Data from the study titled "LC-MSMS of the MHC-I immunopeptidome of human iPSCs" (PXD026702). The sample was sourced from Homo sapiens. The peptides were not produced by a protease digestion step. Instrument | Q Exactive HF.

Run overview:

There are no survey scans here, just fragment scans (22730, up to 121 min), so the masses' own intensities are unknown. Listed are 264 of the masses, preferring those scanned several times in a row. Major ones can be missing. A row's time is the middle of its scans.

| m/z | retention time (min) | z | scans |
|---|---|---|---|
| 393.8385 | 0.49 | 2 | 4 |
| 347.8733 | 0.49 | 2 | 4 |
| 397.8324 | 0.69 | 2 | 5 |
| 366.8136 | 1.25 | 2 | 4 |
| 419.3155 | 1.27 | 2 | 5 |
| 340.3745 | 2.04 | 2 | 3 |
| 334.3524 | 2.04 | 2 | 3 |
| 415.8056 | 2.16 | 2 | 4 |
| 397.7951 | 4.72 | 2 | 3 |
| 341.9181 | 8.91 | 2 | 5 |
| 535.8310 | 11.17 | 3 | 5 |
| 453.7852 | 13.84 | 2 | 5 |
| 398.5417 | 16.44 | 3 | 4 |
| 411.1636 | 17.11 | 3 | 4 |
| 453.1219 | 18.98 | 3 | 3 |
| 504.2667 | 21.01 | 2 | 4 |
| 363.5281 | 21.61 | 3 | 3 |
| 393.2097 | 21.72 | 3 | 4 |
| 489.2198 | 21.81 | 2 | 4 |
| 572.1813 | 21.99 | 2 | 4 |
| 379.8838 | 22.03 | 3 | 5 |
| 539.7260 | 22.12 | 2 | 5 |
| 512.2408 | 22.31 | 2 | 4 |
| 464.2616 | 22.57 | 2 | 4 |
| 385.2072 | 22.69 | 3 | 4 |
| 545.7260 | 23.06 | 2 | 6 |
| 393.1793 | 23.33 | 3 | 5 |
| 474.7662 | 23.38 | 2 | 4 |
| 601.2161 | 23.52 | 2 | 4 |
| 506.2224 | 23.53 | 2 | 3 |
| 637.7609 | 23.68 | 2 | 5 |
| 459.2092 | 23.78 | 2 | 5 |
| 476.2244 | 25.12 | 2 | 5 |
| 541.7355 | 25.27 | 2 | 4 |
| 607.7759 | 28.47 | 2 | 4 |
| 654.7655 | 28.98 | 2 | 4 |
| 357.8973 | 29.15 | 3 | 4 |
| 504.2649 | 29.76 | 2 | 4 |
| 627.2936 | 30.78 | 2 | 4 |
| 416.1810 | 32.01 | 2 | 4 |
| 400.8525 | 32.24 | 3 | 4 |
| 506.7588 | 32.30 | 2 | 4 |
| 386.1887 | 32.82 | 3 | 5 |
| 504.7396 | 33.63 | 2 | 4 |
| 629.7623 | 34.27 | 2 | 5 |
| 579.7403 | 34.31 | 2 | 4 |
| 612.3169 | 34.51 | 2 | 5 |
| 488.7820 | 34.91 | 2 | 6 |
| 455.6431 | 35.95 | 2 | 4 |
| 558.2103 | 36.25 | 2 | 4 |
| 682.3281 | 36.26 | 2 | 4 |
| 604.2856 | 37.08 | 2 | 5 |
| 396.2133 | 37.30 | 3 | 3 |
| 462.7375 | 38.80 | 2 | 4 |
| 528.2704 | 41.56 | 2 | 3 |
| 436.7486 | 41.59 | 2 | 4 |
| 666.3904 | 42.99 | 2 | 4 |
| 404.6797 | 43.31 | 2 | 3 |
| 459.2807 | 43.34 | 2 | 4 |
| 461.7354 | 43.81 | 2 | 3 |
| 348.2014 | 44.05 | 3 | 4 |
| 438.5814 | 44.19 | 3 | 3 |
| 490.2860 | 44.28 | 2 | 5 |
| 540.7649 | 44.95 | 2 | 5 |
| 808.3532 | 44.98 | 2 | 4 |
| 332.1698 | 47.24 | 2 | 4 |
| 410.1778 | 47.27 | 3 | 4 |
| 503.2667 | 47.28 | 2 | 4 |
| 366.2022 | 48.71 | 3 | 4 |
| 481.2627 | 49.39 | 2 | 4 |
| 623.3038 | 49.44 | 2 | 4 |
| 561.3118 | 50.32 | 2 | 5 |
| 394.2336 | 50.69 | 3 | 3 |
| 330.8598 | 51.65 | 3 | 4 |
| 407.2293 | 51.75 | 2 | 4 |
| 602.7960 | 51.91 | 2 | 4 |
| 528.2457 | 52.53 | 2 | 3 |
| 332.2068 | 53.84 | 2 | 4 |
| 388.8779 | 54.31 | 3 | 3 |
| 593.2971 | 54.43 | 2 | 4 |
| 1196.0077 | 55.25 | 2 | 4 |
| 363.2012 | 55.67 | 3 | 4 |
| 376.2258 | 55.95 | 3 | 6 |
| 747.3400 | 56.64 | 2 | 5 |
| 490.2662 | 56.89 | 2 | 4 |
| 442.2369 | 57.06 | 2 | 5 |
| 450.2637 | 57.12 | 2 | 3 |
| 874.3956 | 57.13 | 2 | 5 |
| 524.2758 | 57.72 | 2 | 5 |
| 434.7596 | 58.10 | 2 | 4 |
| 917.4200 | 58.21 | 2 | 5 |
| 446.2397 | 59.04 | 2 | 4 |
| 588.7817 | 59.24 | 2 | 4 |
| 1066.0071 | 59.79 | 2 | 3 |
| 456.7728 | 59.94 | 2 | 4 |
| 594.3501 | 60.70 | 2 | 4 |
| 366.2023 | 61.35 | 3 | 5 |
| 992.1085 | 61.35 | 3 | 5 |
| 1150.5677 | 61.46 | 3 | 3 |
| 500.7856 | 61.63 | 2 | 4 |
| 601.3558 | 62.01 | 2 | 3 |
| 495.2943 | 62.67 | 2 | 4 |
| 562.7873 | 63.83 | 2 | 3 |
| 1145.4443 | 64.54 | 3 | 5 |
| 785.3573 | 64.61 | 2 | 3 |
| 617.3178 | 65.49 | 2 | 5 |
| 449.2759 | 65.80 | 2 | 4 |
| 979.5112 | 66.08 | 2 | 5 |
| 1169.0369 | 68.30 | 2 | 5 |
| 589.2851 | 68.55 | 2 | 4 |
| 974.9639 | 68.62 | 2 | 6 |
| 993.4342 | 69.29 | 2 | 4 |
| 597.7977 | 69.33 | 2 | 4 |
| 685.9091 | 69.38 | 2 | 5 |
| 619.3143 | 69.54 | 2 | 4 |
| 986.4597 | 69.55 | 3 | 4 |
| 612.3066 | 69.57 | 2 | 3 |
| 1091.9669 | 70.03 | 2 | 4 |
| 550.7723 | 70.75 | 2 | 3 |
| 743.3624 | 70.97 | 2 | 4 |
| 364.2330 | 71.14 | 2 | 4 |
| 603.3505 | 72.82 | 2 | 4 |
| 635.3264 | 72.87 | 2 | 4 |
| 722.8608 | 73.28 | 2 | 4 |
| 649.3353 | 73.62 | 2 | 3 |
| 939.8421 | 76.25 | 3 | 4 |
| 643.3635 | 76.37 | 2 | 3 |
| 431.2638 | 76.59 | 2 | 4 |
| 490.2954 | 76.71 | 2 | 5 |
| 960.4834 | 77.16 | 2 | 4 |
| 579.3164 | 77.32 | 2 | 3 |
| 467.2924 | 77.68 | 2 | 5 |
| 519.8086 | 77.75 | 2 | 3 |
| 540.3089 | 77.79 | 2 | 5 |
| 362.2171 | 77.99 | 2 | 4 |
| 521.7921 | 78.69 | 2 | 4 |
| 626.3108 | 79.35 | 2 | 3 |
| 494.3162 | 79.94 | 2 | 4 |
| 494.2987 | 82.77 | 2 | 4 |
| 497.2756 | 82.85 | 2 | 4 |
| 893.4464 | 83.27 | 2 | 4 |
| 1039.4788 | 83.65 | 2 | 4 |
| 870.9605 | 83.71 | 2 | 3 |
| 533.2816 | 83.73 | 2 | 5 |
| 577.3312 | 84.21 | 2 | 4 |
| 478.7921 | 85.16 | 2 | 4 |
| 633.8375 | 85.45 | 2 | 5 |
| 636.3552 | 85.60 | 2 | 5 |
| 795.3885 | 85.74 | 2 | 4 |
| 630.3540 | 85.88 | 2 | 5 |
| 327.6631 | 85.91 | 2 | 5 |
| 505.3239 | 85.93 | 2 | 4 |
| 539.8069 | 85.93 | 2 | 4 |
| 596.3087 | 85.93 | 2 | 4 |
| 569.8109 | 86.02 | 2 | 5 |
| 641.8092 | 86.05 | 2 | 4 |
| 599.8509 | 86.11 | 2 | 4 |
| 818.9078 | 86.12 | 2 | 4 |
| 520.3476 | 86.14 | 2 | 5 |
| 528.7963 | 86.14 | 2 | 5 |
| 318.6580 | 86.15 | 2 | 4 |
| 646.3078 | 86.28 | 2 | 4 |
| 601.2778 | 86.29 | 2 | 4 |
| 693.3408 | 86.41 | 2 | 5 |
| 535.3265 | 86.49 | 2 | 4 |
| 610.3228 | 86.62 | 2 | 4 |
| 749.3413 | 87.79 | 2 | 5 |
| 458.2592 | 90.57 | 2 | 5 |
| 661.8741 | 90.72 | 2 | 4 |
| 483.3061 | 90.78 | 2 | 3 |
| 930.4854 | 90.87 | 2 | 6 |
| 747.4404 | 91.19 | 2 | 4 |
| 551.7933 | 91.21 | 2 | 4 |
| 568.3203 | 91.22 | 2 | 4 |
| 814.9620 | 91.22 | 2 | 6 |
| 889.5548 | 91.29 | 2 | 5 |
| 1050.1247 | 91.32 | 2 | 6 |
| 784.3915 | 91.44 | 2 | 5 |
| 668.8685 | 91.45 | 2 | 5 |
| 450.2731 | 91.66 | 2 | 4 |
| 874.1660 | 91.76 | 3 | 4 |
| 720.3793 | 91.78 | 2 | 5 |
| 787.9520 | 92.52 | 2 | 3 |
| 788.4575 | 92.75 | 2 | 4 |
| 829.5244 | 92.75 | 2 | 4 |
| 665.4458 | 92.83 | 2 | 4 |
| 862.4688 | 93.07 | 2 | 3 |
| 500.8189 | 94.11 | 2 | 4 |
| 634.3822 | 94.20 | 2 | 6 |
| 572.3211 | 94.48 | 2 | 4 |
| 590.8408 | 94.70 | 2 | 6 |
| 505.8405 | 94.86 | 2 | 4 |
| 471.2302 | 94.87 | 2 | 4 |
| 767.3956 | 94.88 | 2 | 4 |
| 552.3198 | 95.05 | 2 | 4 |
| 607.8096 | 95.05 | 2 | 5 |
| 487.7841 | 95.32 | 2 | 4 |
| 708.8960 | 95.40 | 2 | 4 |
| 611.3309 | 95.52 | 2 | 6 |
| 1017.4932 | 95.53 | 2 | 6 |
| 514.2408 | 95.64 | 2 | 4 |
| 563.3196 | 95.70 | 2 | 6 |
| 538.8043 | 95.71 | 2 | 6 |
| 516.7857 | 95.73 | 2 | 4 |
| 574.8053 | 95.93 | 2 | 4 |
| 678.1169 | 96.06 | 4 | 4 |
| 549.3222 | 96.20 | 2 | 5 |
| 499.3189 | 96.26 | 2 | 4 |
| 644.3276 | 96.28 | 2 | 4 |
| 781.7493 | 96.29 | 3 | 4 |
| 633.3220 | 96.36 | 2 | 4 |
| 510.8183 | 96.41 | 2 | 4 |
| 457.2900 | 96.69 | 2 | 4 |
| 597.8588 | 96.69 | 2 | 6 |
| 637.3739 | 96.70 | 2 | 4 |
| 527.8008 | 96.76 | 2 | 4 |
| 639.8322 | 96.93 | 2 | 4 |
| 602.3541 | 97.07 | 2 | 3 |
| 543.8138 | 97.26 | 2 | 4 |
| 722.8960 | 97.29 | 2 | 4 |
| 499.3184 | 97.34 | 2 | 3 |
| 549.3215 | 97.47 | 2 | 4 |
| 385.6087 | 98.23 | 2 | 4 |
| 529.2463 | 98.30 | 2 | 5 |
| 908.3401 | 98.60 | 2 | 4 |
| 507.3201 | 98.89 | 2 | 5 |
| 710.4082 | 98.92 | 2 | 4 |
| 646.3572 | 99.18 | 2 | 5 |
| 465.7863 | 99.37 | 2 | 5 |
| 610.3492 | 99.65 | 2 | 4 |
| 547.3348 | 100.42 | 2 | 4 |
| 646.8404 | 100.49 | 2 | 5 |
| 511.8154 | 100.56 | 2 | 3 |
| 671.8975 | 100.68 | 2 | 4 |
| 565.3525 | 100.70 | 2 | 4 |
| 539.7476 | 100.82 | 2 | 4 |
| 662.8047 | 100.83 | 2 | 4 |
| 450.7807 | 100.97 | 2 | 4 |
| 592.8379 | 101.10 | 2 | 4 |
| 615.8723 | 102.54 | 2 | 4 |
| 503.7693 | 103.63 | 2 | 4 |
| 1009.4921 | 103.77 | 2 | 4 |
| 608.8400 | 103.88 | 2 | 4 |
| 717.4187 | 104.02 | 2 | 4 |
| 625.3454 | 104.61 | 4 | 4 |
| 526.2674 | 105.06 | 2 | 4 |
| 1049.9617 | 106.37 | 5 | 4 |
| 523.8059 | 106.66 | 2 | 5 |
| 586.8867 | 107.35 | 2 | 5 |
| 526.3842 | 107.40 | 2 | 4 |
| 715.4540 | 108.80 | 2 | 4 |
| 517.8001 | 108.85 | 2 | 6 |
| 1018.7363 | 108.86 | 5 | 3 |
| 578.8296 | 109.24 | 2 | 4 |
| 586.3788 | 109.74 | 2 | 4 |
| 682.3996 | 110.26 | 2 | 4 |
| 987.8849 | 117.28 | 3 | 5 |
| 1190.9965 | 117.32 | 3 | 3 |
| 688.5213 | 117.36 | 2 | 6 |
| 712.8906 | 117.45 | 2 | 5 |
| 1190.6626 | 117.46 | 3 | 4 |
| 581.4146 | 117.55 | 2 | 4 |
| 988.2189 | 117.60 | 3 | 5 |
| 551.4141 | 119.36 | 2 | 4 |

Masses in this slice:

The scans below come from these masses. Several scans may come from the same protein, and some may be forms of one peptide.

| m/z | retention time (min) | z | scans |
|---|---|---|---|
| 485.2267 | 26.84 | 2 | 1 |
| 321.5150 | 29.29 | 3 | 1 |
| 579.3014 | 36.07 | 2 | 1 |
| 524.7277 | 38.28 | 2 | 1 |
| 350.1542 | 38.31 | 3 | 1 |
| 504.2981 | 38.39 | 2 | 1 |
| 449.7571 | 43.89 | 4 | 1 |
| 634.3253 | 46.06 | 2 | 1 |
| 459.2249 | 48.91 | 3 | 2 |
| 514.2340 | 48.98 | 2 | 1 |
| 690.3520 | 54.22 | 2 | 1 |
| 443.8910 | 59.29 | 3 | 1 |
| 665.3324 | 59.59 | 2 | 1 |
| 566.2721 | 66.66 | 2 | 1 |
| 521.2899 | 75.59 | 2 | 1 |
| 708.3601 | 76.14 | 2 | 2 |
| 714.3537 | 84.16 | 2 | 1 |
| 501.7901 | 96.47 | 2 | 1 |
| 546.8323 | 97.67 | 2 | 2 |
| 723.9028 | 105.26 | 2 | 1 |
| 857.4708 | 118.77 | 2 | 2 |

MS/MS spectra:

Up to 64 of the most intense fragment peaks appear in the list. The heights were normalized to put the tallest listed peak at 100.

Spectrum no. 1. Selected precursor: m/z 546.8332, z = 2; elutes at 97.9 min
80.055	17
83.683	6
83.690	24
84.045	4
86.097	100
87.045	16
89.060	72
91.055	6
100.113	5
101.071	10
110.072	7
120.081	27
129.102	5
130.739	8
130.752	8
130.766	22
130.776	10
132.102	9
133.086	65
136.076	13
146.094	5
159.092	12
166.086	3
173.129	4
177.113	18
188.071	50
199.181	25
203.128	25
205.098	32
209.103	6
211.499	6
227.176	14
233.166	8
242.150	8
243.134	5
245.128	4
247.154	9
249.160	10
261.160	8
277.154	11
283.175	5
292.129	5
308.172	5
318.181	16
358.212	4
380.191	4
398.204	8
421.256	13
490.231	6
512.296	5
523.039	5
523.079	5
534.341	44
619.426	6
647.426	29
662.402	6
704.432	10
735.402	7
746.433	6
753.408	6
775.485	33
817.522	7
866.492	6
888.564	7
Shortlist:
1) HAVILLQLW | 0.99
Source protein: Dol-P-Man:Man(5)GlcNAc(2)-PP-Dol alpha-1,3-mannosyltransferase (ALG3, Q92685)
Ion assignments:
mz,ion
205.098,y1
318.181,y2
209.103,b2
308.172,b3
421.256,b4
534.341,b5
647.426,b6
775.485,b7
888.564,b8
619.426,a6
84.045,immonium Q-NH3
86.097,immonium L/I
101.071,immonium Q
110.072,immonium H
159.092,immonium W

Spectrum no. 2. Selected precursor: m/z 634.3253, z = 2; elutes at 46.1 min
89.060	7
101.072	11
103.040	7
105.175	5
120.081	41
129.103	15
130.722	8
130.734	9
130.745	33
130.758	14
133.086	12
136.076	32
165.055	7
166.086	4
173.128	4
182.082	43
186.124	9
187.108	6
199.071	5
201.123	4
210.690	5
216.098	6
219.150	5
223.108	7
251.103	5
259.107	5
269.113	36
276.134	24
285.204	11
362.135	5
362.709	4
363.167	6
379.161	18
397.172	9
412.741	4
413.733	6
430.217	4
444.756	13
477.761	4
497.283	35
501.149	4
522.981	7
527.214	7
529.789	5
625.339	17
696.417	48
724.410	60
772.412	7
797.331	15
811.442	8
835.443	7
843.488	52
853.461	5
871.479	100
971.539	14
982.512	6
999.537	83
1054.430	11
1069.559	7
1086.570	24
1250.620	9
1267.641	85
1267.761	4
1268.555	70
Shortlist:
1) RKPDQVFQSY | 0.99
Source protein: Ubiquitin carboxyl-terminal hydrolase 47 (USP47, Q96K76)
Ion assignments:
mz,ion
182.082,y1
269.113,y2
397.172,y3
285.204,b2
497.283,b4
625.339,b5
724.410,b6
362.709,b6(2+)
871.479,b7
999.537,b8
1086.570,b9
251.103,y2-H2O
379.161,y3-H2O
527.214,y4-NH3
853.461,b7-H2O
982.512,b8-NH3
696.417,a6
843.488,a7
971.539,a8
1267.641,parent
216.098,int QS
276.134,int FQ
363.167,int FQS
101.072,immonium Q
120.081,immonium F
136.076,immonium Y

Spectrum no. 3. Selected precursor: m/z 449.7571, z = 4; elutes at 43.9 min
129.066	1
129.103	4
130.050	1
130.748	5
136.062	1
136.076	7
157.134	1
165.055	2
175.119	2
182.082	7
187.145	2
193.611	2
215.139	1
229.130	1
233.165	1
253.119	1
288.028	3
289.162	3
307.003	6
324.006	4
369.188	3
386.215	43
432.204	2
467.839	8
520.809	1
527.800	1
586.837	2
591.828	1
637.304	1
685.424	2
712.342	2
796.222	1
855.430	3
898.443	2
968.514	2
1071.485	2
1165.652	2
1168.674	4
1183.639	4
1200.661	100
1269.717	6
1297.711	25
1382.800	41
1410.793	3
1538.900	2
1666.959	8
Shortlist:
1) [Acetyl]-SQFKRQRINPLPGGR | 0.99
Source protein: Cell cycle and apoptosis regulator protein 2 (CCAR2, Q8N163)
Ion assignments:
mz,ion
175.119,y1
289.162,y3
386.215,y4
193.611,y4(2+)
1538.900,y13
1666.959,y14
130.050,b1
1200.661,b9
1297.711,b10
1410.793,b11
369.188,y4-NH3
1183.639,b9-NH3
591.828,b9-H2O(2+)
1269.717,a10
1382.800,a11

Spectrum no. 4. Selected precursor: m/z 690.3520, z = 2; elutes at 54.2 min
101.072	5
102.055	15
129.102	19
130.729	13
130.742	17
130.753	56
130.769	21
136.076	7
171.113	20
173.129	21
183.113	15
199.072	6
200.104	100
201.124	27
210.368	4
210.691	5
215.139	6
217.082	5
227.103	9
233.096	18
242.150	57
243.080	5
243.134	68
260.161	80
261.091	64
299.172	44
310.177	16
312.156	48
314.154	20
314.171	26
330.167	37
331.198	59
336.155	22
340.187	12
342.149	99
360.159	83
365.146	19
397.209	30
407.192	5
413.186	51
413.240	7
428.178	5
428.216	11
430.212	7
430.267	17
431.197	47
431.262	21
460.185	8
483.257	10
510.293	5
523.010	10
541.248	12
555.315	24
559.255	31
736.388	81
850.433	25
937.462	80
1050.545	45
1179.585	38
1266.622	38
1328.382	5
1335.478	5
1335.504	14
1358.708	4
Shortlist:
1) LSELSNPEISKY | 0.90
Source protein: DmX-like protein 1 (DMXL1, Q9Y485)
Ion assignments:
mz,ion
310.177,y2
397.209,y3
510.293,y4
736.388,y6
850.433,y7
937.462,y8
1050.545,y9
1179.585,y10
1266.622,y11
201.124,b2
330.167,b3
183.113,b2-H2O
312.156,b3-H2O
173.129,a2
340.187,int PEI
428.178,int SNPE
555.315,int PEISK
102.055,immonium E
136.076,immonium Y

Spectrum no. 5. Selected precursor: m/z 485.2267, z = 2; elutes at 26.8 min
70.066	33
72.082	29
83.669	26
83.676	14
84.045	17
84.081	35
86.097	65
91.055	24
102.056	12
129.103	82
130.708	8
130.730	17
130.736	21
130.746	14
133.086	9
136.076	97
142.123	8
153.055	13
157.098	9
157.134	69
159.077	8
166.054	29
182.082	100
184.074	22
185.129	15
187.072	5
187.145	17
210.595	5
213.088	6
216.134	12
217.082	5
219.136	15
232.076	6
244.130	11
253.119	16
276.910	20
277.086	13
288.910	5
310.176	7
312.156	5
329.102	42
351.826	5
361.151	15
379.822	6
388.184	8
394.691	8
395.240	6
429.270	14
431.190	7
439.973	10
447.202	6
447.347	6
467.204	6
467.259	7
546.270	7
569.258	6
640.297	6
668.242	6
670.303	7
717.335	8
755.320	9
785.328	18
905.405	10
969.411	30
Shortlist:
1) SKAC[Carbamidomethyl]VGNAY | 0.99
Source protein: Nuclear pore complex protein Nup50 (NUP50, Q9UKX7)
Ion assignments:
mz,ion
182.082,y1
253.119,y2
216.134,b2
447.202,b4
546.270,b5
717.335,b7
394.691,b8(2+)
72.082,immonium V
84.081,immonium K-NH3
136.076,immonium Y

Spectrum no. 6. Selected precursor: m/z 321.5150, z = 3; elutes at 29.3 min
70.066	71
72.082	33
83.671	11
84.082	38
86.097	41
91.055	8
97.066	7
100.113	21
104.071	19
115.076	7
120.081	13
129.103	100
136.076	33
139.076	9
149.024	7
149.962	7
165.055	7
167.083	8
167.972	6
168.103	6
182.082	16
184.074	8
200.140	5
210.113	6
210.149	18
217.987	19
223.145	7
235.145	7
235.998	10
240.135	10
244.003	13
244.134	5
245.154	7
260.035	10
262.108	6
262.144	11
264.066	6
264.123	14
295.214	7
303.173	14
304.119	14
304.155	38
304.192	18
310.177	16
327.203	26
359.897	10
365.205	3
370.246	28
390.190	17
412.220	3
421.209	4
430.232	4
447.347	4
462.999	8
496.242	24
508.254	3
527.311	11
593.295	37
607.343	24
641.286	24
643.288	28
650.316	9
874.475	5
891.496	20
Shortlist:
1) AKLGPGEKY | 0.99
Source protein: Calcipressin-2 (RCAN2, Q14206)
Ion assignments:
mz,ion
182.082,y1
310.177,y2
496.242,y4
593.295,y5
650.316,y6
891.496,y8
200.140,b2
370.246,b4
421.209,y3-H2O
874.475,y8-NH3
295.214,b3-H2O
412.220,int PGEK
70.066,immonium P
84.082,immonium K-NH3
86.097,immonium L/I
136.076,immonium Y

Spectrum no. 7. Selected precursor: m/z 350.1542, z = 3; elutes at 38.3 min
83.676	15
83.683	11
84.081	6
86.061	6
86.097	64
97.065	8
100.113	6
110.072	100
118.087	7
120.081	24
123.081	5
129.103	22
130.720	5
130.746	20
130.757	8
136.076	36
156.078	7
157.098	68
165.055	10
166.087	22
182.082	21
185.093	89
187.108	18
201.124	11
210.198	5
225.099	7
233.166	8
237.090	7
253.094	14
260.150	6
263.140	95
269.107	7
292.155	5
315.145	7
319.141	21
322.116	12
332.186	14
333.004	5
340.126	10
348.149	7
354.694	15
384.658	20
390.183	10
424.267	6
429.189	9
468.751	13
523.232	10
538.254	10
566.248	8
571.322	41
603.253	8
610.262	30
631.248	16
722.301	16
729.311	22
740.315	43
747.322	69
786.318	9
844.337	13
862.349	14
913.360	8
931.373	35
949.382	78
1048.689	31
Shortlist:
1) VSDHSGFHY | 0.99
Source protein: Protein prenyltransferase alpha subunit repeat-containing protein 1 (PTAR1, Q7Z6K3)
Ion assignments:
mz,ion
182.082,y1
319.141,y2
523.232,y4
610.262,y5
747.322,y6
862.349,y7
949.382,y8
187.108,b2
729.311,y6-H2O
844.337,y7-H2O
931.373,y8-H2O
322.116,int SDH-H2O
340.126,int SDH
429.189,int HSGF
110.072,immonium H
120.081,immonium F
136.076,immonium Y

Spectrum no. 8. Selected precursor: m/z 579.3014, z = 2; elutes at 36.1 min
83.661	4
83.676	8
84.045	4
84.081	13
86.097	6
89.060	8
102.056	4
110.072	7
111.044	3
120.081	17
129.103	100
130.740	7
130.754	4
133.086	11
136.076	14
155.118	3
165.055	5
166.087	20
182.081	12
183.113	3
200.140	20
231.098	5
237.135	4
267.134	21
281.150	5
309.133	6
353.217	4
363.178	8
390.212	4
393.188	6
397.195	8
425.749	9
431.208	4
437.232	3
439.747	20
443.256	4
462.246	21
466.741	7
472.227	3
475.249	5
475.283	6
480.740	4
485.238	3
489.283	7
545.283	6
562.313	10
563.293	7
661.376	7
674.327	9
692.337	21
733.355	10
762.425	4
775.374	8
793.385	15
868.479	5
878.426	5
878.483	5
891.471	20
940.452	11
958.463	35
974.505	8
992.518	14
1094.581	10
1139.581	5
Shortlist:
1) AKPQHVTETF | 0.99
Source protein: TNF receptor-associated factor 4 (TRAF4, Q9BUZ4)
Ion assignments:
mz,ion
166.087,y1
267.134,y2
733.355,y6
431.208,y7(2+)
958.463,y8
200.140,b2
562.313,b5
661.376,b6
762.425,b7
891.471,b8
992.518,b9
940.452,y8-H2O
183.113,b2-NH3
545.283,b5-NH3
437.232,b8-H2O(2+)
974.505,b9-H2O
363.178,int PQH
462.246,int PQHV
563.293,int PQHVT
692.337,int PQHVTE
84.045,immonium E-H2O
84.081,immonium K-NH3
102.056,immonium E
110.072,immonium H
120.081,immonium F

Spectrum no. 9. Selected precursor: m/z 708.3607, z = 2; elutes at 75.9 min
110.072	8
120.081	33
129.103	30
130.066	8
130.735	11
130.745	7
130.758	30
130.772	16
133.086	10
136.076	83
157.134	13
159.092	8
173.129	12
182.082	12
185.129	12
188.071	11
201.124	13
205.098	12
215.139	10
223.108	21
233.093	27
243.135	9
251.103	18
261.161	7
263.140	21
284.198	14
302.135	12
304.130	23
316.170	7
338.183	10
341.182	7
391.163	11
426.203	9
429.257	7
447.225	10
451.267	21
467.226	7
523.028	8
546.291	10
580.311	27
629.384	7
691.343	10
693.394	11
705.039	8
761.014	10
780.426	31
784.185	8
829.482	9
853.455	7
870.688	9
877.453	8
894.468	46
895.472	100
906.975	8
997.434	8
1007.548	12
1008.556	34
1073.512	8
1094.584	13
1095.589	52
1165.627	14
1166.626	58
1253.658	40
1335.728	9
Shortlist:
1) YSASINSLLERY | 0.99
Source protein: Nesprin-2 (SYNE2, Q8WXH0)
Ion assignments:
mz,ion
182.082,y1
338.183,y2
467.226,y3
580.311,y4
693.394,y5
780.426,y6
894.468,y7
1007.548,y8
1094.584,y9
1165.627,y10
251.103,b2
877.453,y7-NH3
233.093,b2-H2O
304.130,b3-H2O
391.163,b4-H2O
223.108,a2
136.076,immonium Y

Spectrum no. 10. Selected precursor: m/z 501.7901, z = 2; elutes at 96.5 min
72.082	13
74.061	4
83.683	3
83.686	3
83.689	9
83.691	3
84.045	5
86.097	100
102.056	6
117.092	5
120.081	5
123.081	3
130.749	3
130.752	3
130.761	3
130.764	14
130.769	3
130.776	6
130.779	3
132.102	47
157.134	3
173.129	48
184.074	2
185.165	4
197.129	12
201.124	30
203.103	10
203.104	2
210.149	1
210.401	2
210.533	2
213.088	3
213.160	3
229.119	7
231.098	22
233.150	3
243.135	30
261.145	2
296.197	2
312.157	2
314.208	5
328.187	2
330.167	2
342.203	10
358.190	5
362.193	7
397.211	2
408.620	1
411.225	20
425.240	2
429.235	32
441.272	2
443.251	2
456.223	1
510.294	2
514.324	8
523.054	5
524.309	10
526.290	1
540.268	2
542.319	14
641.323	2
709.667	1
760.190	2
Shortlist:
1) SLIDIVTEI | 0.99
Source protein: Inositol hexakisphosphate kinase 2 (IP6K2, Q9UHH9)
Ion assignments:
mz,ion
132.102,y1
261.145,y2
362.193,y3
201.124,b2
314.208,b3
429.235,b4
542.319,b5
243.135,y2-H2O
443.251,y4-H2O
296.197,b3-H2O
411.225,b4-H2O
524.309,b5-H2O
173.129,a2
514.324,a5
185.165,int IV-CO
203.103,int TE-CO
213.088,int TE-H2O
213.160,int IV
229.119,int ID
231.098,int TE
312.157,int VTE-H2O
328.187,int DIV
330.167,int VTE
342.203,int LID
441.272,int IDIV
72.082,immonium V
74.061,immonium T
84.045,immonium E-H2O
86.097,immonium L/I
102.056,immonium E

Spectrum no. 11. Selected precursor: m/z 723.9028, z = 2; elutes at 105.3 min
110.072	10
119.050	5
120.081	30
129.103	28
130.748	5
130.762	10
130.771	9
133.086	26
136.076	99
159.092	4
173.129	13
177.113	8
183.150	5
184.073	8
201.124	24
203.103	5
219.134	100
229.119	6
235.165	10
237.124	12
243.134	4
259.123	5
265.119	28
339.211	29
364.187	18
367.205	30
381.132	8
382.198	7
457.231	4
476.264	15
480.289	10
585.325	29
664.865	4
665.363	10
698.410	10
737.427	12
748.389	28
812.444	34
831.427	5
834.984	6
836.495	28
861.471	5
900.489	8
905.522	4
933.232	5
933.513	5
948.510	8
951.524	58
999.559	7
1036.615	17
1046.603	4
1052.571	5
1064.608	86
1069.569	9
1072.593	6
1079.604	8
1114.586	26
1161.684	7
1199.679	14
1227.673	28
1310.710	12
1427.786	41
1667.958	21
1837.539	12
Shortlist: no reliable match

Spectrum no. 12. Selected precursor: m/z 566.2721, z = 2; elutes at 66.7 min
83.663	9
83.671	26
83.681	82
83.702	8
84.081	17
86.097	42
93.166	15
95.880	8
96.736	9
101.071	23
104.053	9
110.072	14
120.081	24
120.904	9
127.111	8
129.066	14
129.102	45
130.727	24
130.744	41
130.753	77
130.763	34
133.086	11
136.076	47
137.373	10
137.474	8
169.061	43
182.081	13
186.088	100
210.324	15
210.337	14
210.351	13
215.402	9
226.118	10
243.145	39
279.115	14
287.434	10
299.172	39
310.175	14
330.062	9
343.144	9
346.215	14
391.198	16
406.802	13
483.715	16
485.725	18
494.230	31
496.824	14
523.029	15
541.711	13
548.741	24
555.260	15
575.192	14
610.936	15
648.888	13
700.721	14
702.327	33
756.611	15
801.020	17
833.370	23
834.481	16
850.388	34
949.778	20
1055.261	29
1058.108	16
Shortlist:
1) GQLMFMNKY | 0.99
Source protein: Inositol hexakisphosphate kinase 2 (IP6K2, Q9UHH9)
Ion assignments:
mz,ion
182.081,y1
310.175,y2
555.260,y4
702.327,y5
833.370,y6
186.088,b2
299.172,b3
169.061,b2-NH3
84.081,immonium K-NH3
86.097,immonium L/I
101.071,immonium Q
104.053,immonium M
120.081,immonium F
136.076,immonium Y

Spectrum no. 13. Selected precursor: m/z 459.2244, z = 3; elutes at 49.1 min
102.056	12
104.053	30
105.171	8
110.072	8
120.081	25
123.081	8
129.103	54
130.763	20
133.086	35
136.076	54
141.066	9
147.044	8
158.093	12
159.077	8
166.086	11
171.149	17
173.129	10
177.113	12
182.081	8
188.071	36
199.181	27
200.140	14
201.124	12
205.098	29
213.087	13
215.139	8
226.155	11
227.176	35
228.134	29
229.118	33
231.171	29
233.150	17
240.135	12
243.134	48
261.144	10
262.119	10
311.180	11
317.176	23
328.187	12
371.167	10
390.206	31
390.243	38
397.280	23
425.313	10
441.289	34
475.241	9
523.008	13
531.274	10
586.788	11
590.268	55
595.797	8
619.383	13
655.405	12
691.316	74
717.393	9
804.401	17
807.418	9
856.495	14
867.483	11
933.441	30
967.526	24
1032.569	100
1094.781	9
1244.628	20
Shortlist:
1) NAEKELTDRNW | 0.99
Source protein: Nuclear pore complex protein Nup50 (NUP50, Q9UKX7)
Ion assignments:
mz,ion
205.098,y1
475.241,y3
590.268,y4
691.316,y5
804.401,y6
933.441,y7
531.274,y8(2+)
595.797,y9(2+)
586.788,y9-H2O(2+)
158.093,a2
102.056,immonium E

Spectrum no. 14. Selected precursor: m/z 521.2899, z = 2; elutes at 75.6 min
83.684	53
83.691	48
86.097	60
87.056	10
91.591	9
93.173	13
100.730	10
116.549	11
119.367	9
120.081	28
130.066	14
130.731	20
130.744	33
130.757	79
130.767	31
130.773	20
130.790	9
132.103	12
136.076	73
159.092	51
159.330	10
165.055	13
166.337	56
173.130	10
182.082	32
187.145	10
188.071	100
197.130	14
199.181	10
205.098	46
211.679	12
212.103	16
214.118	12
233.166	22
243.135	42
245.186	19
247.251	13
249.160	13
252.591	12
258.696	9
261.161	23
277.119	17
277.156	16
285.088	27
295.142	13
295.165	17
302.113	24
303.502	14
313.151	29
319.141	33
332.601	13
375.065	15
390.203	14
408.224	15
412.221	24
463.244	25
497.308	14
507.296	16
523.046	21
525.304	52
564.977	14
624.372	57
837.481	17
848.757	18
Shortlist:
1) VPNTIVVNW | 0.99
Source protein: E3 SUMO-protein ligase PIAS3 (PIAS3, Q9Y6X2)
Ion assignments:
mz,ion
205.098,y1
319.141,y2
197.130,b2
412.221,b4
525.304,b5
624.372,b6
837.481,b8
302.113,y2-NH3
507.296,b5-H2O
497.308,a5
295.142,int PNT-H2O
313.151,int PNT
86.097,immonium L/I
87.056,immonium N
159.092,immonium W

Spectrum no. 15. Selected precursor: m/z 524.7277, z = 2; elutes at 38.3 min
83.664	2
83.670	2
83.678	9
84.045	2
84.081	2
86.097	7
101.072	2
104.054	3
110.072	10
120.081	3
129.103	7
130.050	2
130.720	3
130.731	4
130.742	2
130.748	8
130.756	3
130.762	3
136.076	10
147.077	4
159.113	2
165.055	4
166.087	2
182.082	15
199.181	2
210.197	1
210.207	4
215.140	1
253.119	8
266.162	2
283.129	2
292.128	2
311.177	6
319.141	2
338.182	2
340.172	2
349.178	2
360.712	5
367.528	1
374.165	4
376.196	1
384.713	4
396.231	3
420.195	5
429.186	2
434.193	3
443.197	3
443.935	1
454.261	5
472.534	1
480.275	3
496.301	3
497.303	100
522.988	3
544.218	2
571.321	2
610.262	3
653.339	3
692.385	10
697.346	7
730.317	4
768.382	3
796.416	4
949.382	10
The same neutral mass as scan 7, in a different charge state and at about the same time. Shared peaks include that scan's y1, y2, y5 and y8.
Shortlist:
1) VSDHSGFHY | 0.99
Source protein: Protein prenyltransferase alpha subunit repeat-containing protein 1 (PTAR1, Q7Z6K3)
Ion assignments:
mz,ion
182.082,y1
319.141,y2
610.262,y5
374.165,y6(2+)
949.382,y8
292.128,b6(2+)
730.317,b7
434.193,b8(2+)
159.113,a2
110.072,immonium H
120.081,immonium F
136.076,immonium Y

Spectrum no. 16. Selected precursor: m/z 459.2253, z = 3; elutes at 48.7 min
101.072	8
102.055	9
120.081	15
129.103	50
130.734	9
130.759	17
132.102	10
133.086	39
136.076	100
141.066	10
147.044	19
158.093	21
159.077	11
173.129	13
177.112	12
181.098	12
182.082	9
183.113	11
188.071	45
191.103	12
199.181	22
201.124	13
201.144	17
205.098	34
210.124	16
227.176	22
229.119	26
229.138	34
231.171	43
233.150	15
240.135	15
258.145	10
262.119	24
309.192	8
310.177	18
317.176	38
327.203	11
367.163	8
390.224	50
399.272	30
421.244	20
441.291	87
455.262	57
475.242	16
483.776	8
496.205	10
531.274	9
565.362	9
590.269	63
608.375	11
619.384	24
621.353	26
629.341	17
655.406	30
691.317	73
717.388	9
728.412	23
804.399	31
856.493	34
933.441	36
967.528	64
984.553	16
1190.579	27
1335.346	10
The same precursor as scan 13 and at about the same time. Recurring here: that scan's y1, y3, y4, y5, y6, y7 and y8(2+).
Shortlist:
1) NAEKELTDRNW | 0.99
Source protein: Nuclear pore complex protein Nup50 (NUP50, Q9UKX7)
Ion assignments:
mz,ion
205.098,y1
475.242,y3
590.269,y4
691.317,y5
804.399,y6
933.441,y7
531.274,y8(2+)
1190.579,y9
158.093,a2
102.055,immonium E

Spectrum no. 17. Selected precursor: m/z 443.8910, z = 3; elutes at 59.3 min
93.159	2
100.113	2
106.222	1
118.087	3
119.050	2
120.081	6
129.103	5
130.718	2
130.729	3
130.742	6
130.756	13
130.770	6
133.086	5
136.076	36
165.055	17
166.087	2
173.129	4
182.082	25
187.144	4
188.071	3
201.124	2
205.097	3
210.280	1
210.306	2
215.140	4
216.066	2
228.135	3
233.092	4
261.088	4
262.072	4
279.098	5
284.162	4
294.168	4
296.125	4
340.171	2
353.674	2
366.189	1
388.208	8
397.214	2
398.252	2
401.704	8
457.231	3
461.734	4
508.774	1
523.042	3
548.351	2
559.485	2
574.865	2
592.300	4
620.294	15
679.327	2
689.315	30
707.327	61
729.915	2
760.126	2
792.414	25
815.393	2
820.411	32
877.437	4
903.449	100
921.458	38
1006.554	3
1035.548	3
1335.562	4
Shortlist:
1) RHYYSITINY | 0.99
Source protein: 26S proteasome non-ATPase regulatory subunit 14 (PSMD14, O00487)
Ion assignments:
mz,ion
182.082,y1
296.125,y2
294.168,b2
457.231,b3
620.294,b4
707.327,b5
820.411,b6
921.458,b7
279.098,y2-NH3
689.315,b5-H2O
401.704,b6-H2O(2+)
903.449,b7-H2O
508.774,b8-H2O(2+)
592.300,a4
679.327,a5
792.414,a6
173.129,int SI-CO
187.144,int IT-CO
201.124,int SI
215.140,int IT
228.135,int IN
136.076,immonium Y

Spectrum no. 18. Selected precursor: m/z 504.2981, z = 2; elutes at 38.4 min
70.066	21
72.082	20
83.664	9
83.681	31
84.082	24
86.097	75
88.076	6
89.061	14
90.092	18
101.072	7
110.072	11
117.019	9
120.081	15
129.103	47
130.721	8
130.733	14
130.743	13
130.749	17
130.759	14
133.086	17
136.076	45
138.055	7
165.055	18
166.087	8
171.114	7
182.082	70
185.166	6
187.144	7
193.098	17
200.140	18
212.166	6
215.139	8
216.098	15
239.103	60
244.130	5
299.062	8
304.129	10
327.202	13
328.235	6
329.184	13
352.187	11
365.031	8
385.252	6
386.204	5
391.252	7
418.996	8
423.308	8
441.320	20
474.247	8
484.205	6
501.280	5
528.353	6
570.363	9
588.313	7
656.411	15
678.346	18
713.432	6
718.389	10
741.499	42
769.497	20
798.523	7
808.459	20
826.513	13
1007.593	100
Shortlist:
1) AKKISQLGY | 0.99
Source protein: Probable ATP-dependent RNA helicase DDX6 (DDX6, P26196)
Ion assignments:
mz,ion
182.082,y1
239.103,y2
352.187,y3
808.459,y7
200.140,b2
328.235,b3
441.320,b4
528.353,b5
656.411,b6
769.497,b7
385.252,b7(2+)
826.513,b8
423.308,b4-H2O
741.499,a7
798.523,a8
1007.593,parent
329.184,int ISQ
386.204,int SQLG
84.082,immonium K-NH3
86.097,immonium L/I
101.072,immonium Q
136.076,immonium Y

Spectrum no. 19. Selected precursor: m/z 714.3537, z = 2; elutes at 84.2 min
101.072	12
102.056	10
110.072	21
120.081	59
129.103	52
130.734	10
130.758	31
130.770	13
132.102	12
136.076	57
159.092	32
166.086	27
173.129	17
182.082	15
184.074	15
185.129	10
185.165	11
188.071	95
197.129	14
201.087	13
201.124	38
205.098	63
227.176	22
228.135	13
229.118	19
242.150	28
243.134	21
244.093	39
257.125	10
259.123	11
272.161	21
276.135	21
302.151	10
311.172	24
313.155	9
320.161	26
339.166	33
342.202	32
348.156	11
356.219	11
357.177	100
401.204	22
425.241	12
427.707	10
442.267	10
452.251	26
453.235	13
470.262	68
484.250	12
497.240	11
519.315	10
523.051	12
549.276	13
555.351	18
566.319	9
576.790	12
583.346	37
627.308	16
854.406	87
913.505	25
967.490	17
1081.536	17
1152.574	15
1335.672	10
Shortlist:
1) VPVEWNEINAAW | 0.99
Source protein: Beclin-1 (BECN1, Q14457)
Ion assignments:
mz,ion
205.098,y1
276.135,y2
197.129,b2
425.241,b4
854.406,b7
967.490,b8
1081.536,b9
1152.574,b10
102.056,immonium E
159.092,immonium W

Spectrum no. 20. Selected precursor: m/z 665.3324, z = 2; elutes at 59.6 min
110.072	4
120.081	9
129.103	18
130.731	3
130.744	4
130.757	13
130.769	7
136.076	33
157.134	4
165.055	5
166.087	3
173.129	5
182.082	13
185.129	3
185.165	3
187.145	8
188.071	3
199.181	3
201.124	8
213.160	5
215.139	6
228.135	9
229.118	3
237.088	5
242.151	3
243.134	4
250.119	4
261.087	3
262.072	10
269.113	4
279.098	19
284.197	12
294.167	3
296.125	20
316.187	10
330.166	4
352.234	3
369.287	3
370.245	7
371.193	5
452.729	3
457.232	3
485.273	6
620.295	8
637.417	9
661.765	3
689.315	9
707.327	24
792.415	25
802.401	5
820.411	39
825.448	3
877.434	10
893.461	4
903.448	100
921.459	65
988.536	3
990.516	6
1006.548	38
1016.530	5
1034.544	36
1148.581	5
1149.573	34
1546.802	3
Same neutral mass as scan 17, in a different charge state and at about the same time. The peaks in common include scan 17's b2, b3, b4, b5, b6, b7, y1 and y2.
Shortlist:
1) RHYYSITINY | 0.99
Source protein: 26S proteasome non-ATPase regulatory subunit 14 (PSMD14, O00487)
Ion assignments:
mz,ion
182.082,y1
296.125,y2
294.167,b2
457.232,b3
620.295,b4
707.327,b5
820.411,b6
921.459,b7
1034.544,b8
1148.581,b9
279.098,y2-NH3
689.315,b5-H2O
802.401,b6-H2O
903.448,b7-H2O
1016.530,b8-H2O
792.415,a6
893.461,a7
1006.548,a8
173.129,int SI-CO
187.145,int IT-CO
201.124,int SI
215.139,int IT
228.135,int IN
110.072,immonium H
136.076,immonium Y

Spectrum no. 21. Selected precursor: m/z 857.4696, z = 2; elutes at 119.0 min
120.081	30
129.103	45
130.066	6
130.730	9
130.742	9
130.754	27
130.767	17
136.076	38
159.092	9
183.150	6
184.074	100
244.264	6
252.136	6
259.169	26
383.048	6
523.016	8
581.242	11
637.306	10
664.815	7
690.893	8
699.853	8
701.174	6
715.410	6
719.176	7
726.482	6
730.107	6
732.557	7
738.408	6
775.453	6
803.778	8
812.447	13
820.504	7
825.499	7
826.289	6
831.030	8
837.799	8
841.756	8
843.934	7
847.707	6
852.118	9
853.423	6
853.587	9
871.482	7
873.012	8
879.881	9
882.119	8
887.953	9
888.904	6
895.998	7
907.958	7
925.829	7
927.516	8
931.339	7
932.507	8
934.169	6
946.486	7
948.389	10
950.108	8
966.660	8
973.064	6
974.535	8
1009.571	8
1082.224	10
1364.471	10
Shortlist: not identified

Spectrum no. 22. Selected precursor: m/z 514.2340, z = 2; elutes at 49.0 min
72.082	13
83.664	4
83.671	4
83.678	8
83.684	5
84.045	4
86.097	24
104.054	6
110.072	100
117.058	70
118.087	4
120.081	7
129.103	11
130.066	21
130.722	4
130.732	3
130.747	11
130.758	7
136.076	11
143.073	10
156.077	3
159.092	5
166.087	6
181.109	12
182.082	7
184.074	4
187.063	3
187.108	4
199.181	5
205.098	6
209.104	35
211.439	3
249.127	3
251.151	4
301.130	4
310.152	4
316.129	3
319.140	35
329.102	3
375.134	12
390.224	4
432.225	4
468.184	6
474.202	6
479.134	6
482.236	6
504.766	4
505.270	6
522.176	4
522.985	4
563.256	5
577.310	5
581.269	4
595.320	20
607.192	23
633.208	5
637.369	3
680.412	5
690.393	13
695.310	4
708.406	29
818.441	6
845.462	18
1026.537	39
Shortlist:
1) HADGSLNQW | 0.95
Source protein: DmX-like protein 1 (DMXL1, Q9Y485)
Ion assignments:
mz,ion
205.098,y1
209.104,b2
468.184,b5
581.269,b6
695.310,b7
316.129,y2-NH3
563.256,b6-H2O
181.109,a2
84.045,immonium Q-NH3
86.097,immonium L/I
110.072,immonium H
159.092,immonium W
Likely interfering peptide: HATTALLHY, 2+, precursor 513.77. Ions: y1 182.082, b3 310.152, y2 319.140, y3 432.225, b5 482.236, b6 595.320, b7 708.406, y7 818.441, b8 845.462

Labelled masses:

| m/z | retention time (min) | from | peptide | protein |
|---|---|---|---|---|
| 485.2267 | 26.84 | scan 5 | SKAC[Carbamidomethyl]VGNAY | NUP50 |
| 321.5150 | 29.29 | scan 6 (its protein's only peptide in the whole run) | AKLGPGEKY | RCAN2 (rests on one peptide) |
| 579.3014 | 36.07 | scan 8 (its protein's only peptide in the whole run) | AKPQHVTETF | TRAF4 (rests on one peptide) |
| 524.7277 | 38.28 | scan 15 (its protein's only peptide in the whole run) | VSDHSGFHY | PTAR1 (rests on one peptide) |
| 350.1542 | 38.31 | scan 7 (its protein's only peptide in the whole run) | VSDHSGFHY | PTAR1 (rests on one peptide) |
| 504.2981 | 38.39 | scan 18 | AKKISQLGY | DDX6 |
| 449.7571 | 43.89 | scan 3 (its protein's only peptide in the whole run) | [Acetyl]-SQFKRQRINPLPGGR | CCAR2 (rests on one peptide) |
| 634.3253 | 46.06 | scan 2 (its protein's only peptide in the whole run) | RKPDQVFQSY | USP47 (rests on one peptide) |
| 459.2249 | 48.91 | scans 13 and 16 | NAEKELTDRNW | NUP50 |
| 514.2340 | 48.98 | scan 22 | HADGSLNQW | DMXL1 |
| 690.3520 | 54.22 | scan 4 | LSELSNPEISKY | DMXL1 |
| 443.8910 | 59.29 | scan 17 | RHYYSITINY | PSMD14 |
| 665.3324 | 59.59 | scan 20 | RHYYSITINY | PSMD14 |
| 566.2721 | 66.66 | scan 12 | GQLMFMNKY | IP6K2 |
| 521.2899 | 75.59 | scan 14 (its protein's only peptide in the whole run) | VPNTIVVNW | PIAS3 (rests on one peptide) |
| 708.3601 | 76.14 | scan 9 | YSASINSLLERY | SYNE2 |
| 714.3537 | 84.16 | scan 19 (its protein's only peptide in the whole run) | VPVEWNEINAAW | BECN1 (rests on one peptide) |
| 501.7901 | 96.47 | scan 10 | SLIDIVTEI | IP6K2 |
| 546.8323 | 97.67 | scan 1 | HAVILLQLW | ALG3 |
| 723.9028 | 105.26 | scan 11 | unknown | - |
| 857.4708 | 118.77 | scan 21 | unknown | - |

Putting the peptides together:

- Scans 4 and 22: 2 peptides of DmX-like protein 1 (DMXL1, Q9Y485). These scans cover residues 603-611 and 783-794 of its 3027 residues.
- Scans 5, 13 and 16: 2 peptides of Nuclear pore complex protein Nup50 (NUP50, Q9UKX7). These scans cover residues 5-15 and 148-156 of its 468 residues.
- Scans 10 and 12: 2 peptides of Inositol hexakisphosphate kinase 2 (IP6K2, Q9UHH9). These scans cover residues 267-275 and 412-420 of its 426 residues.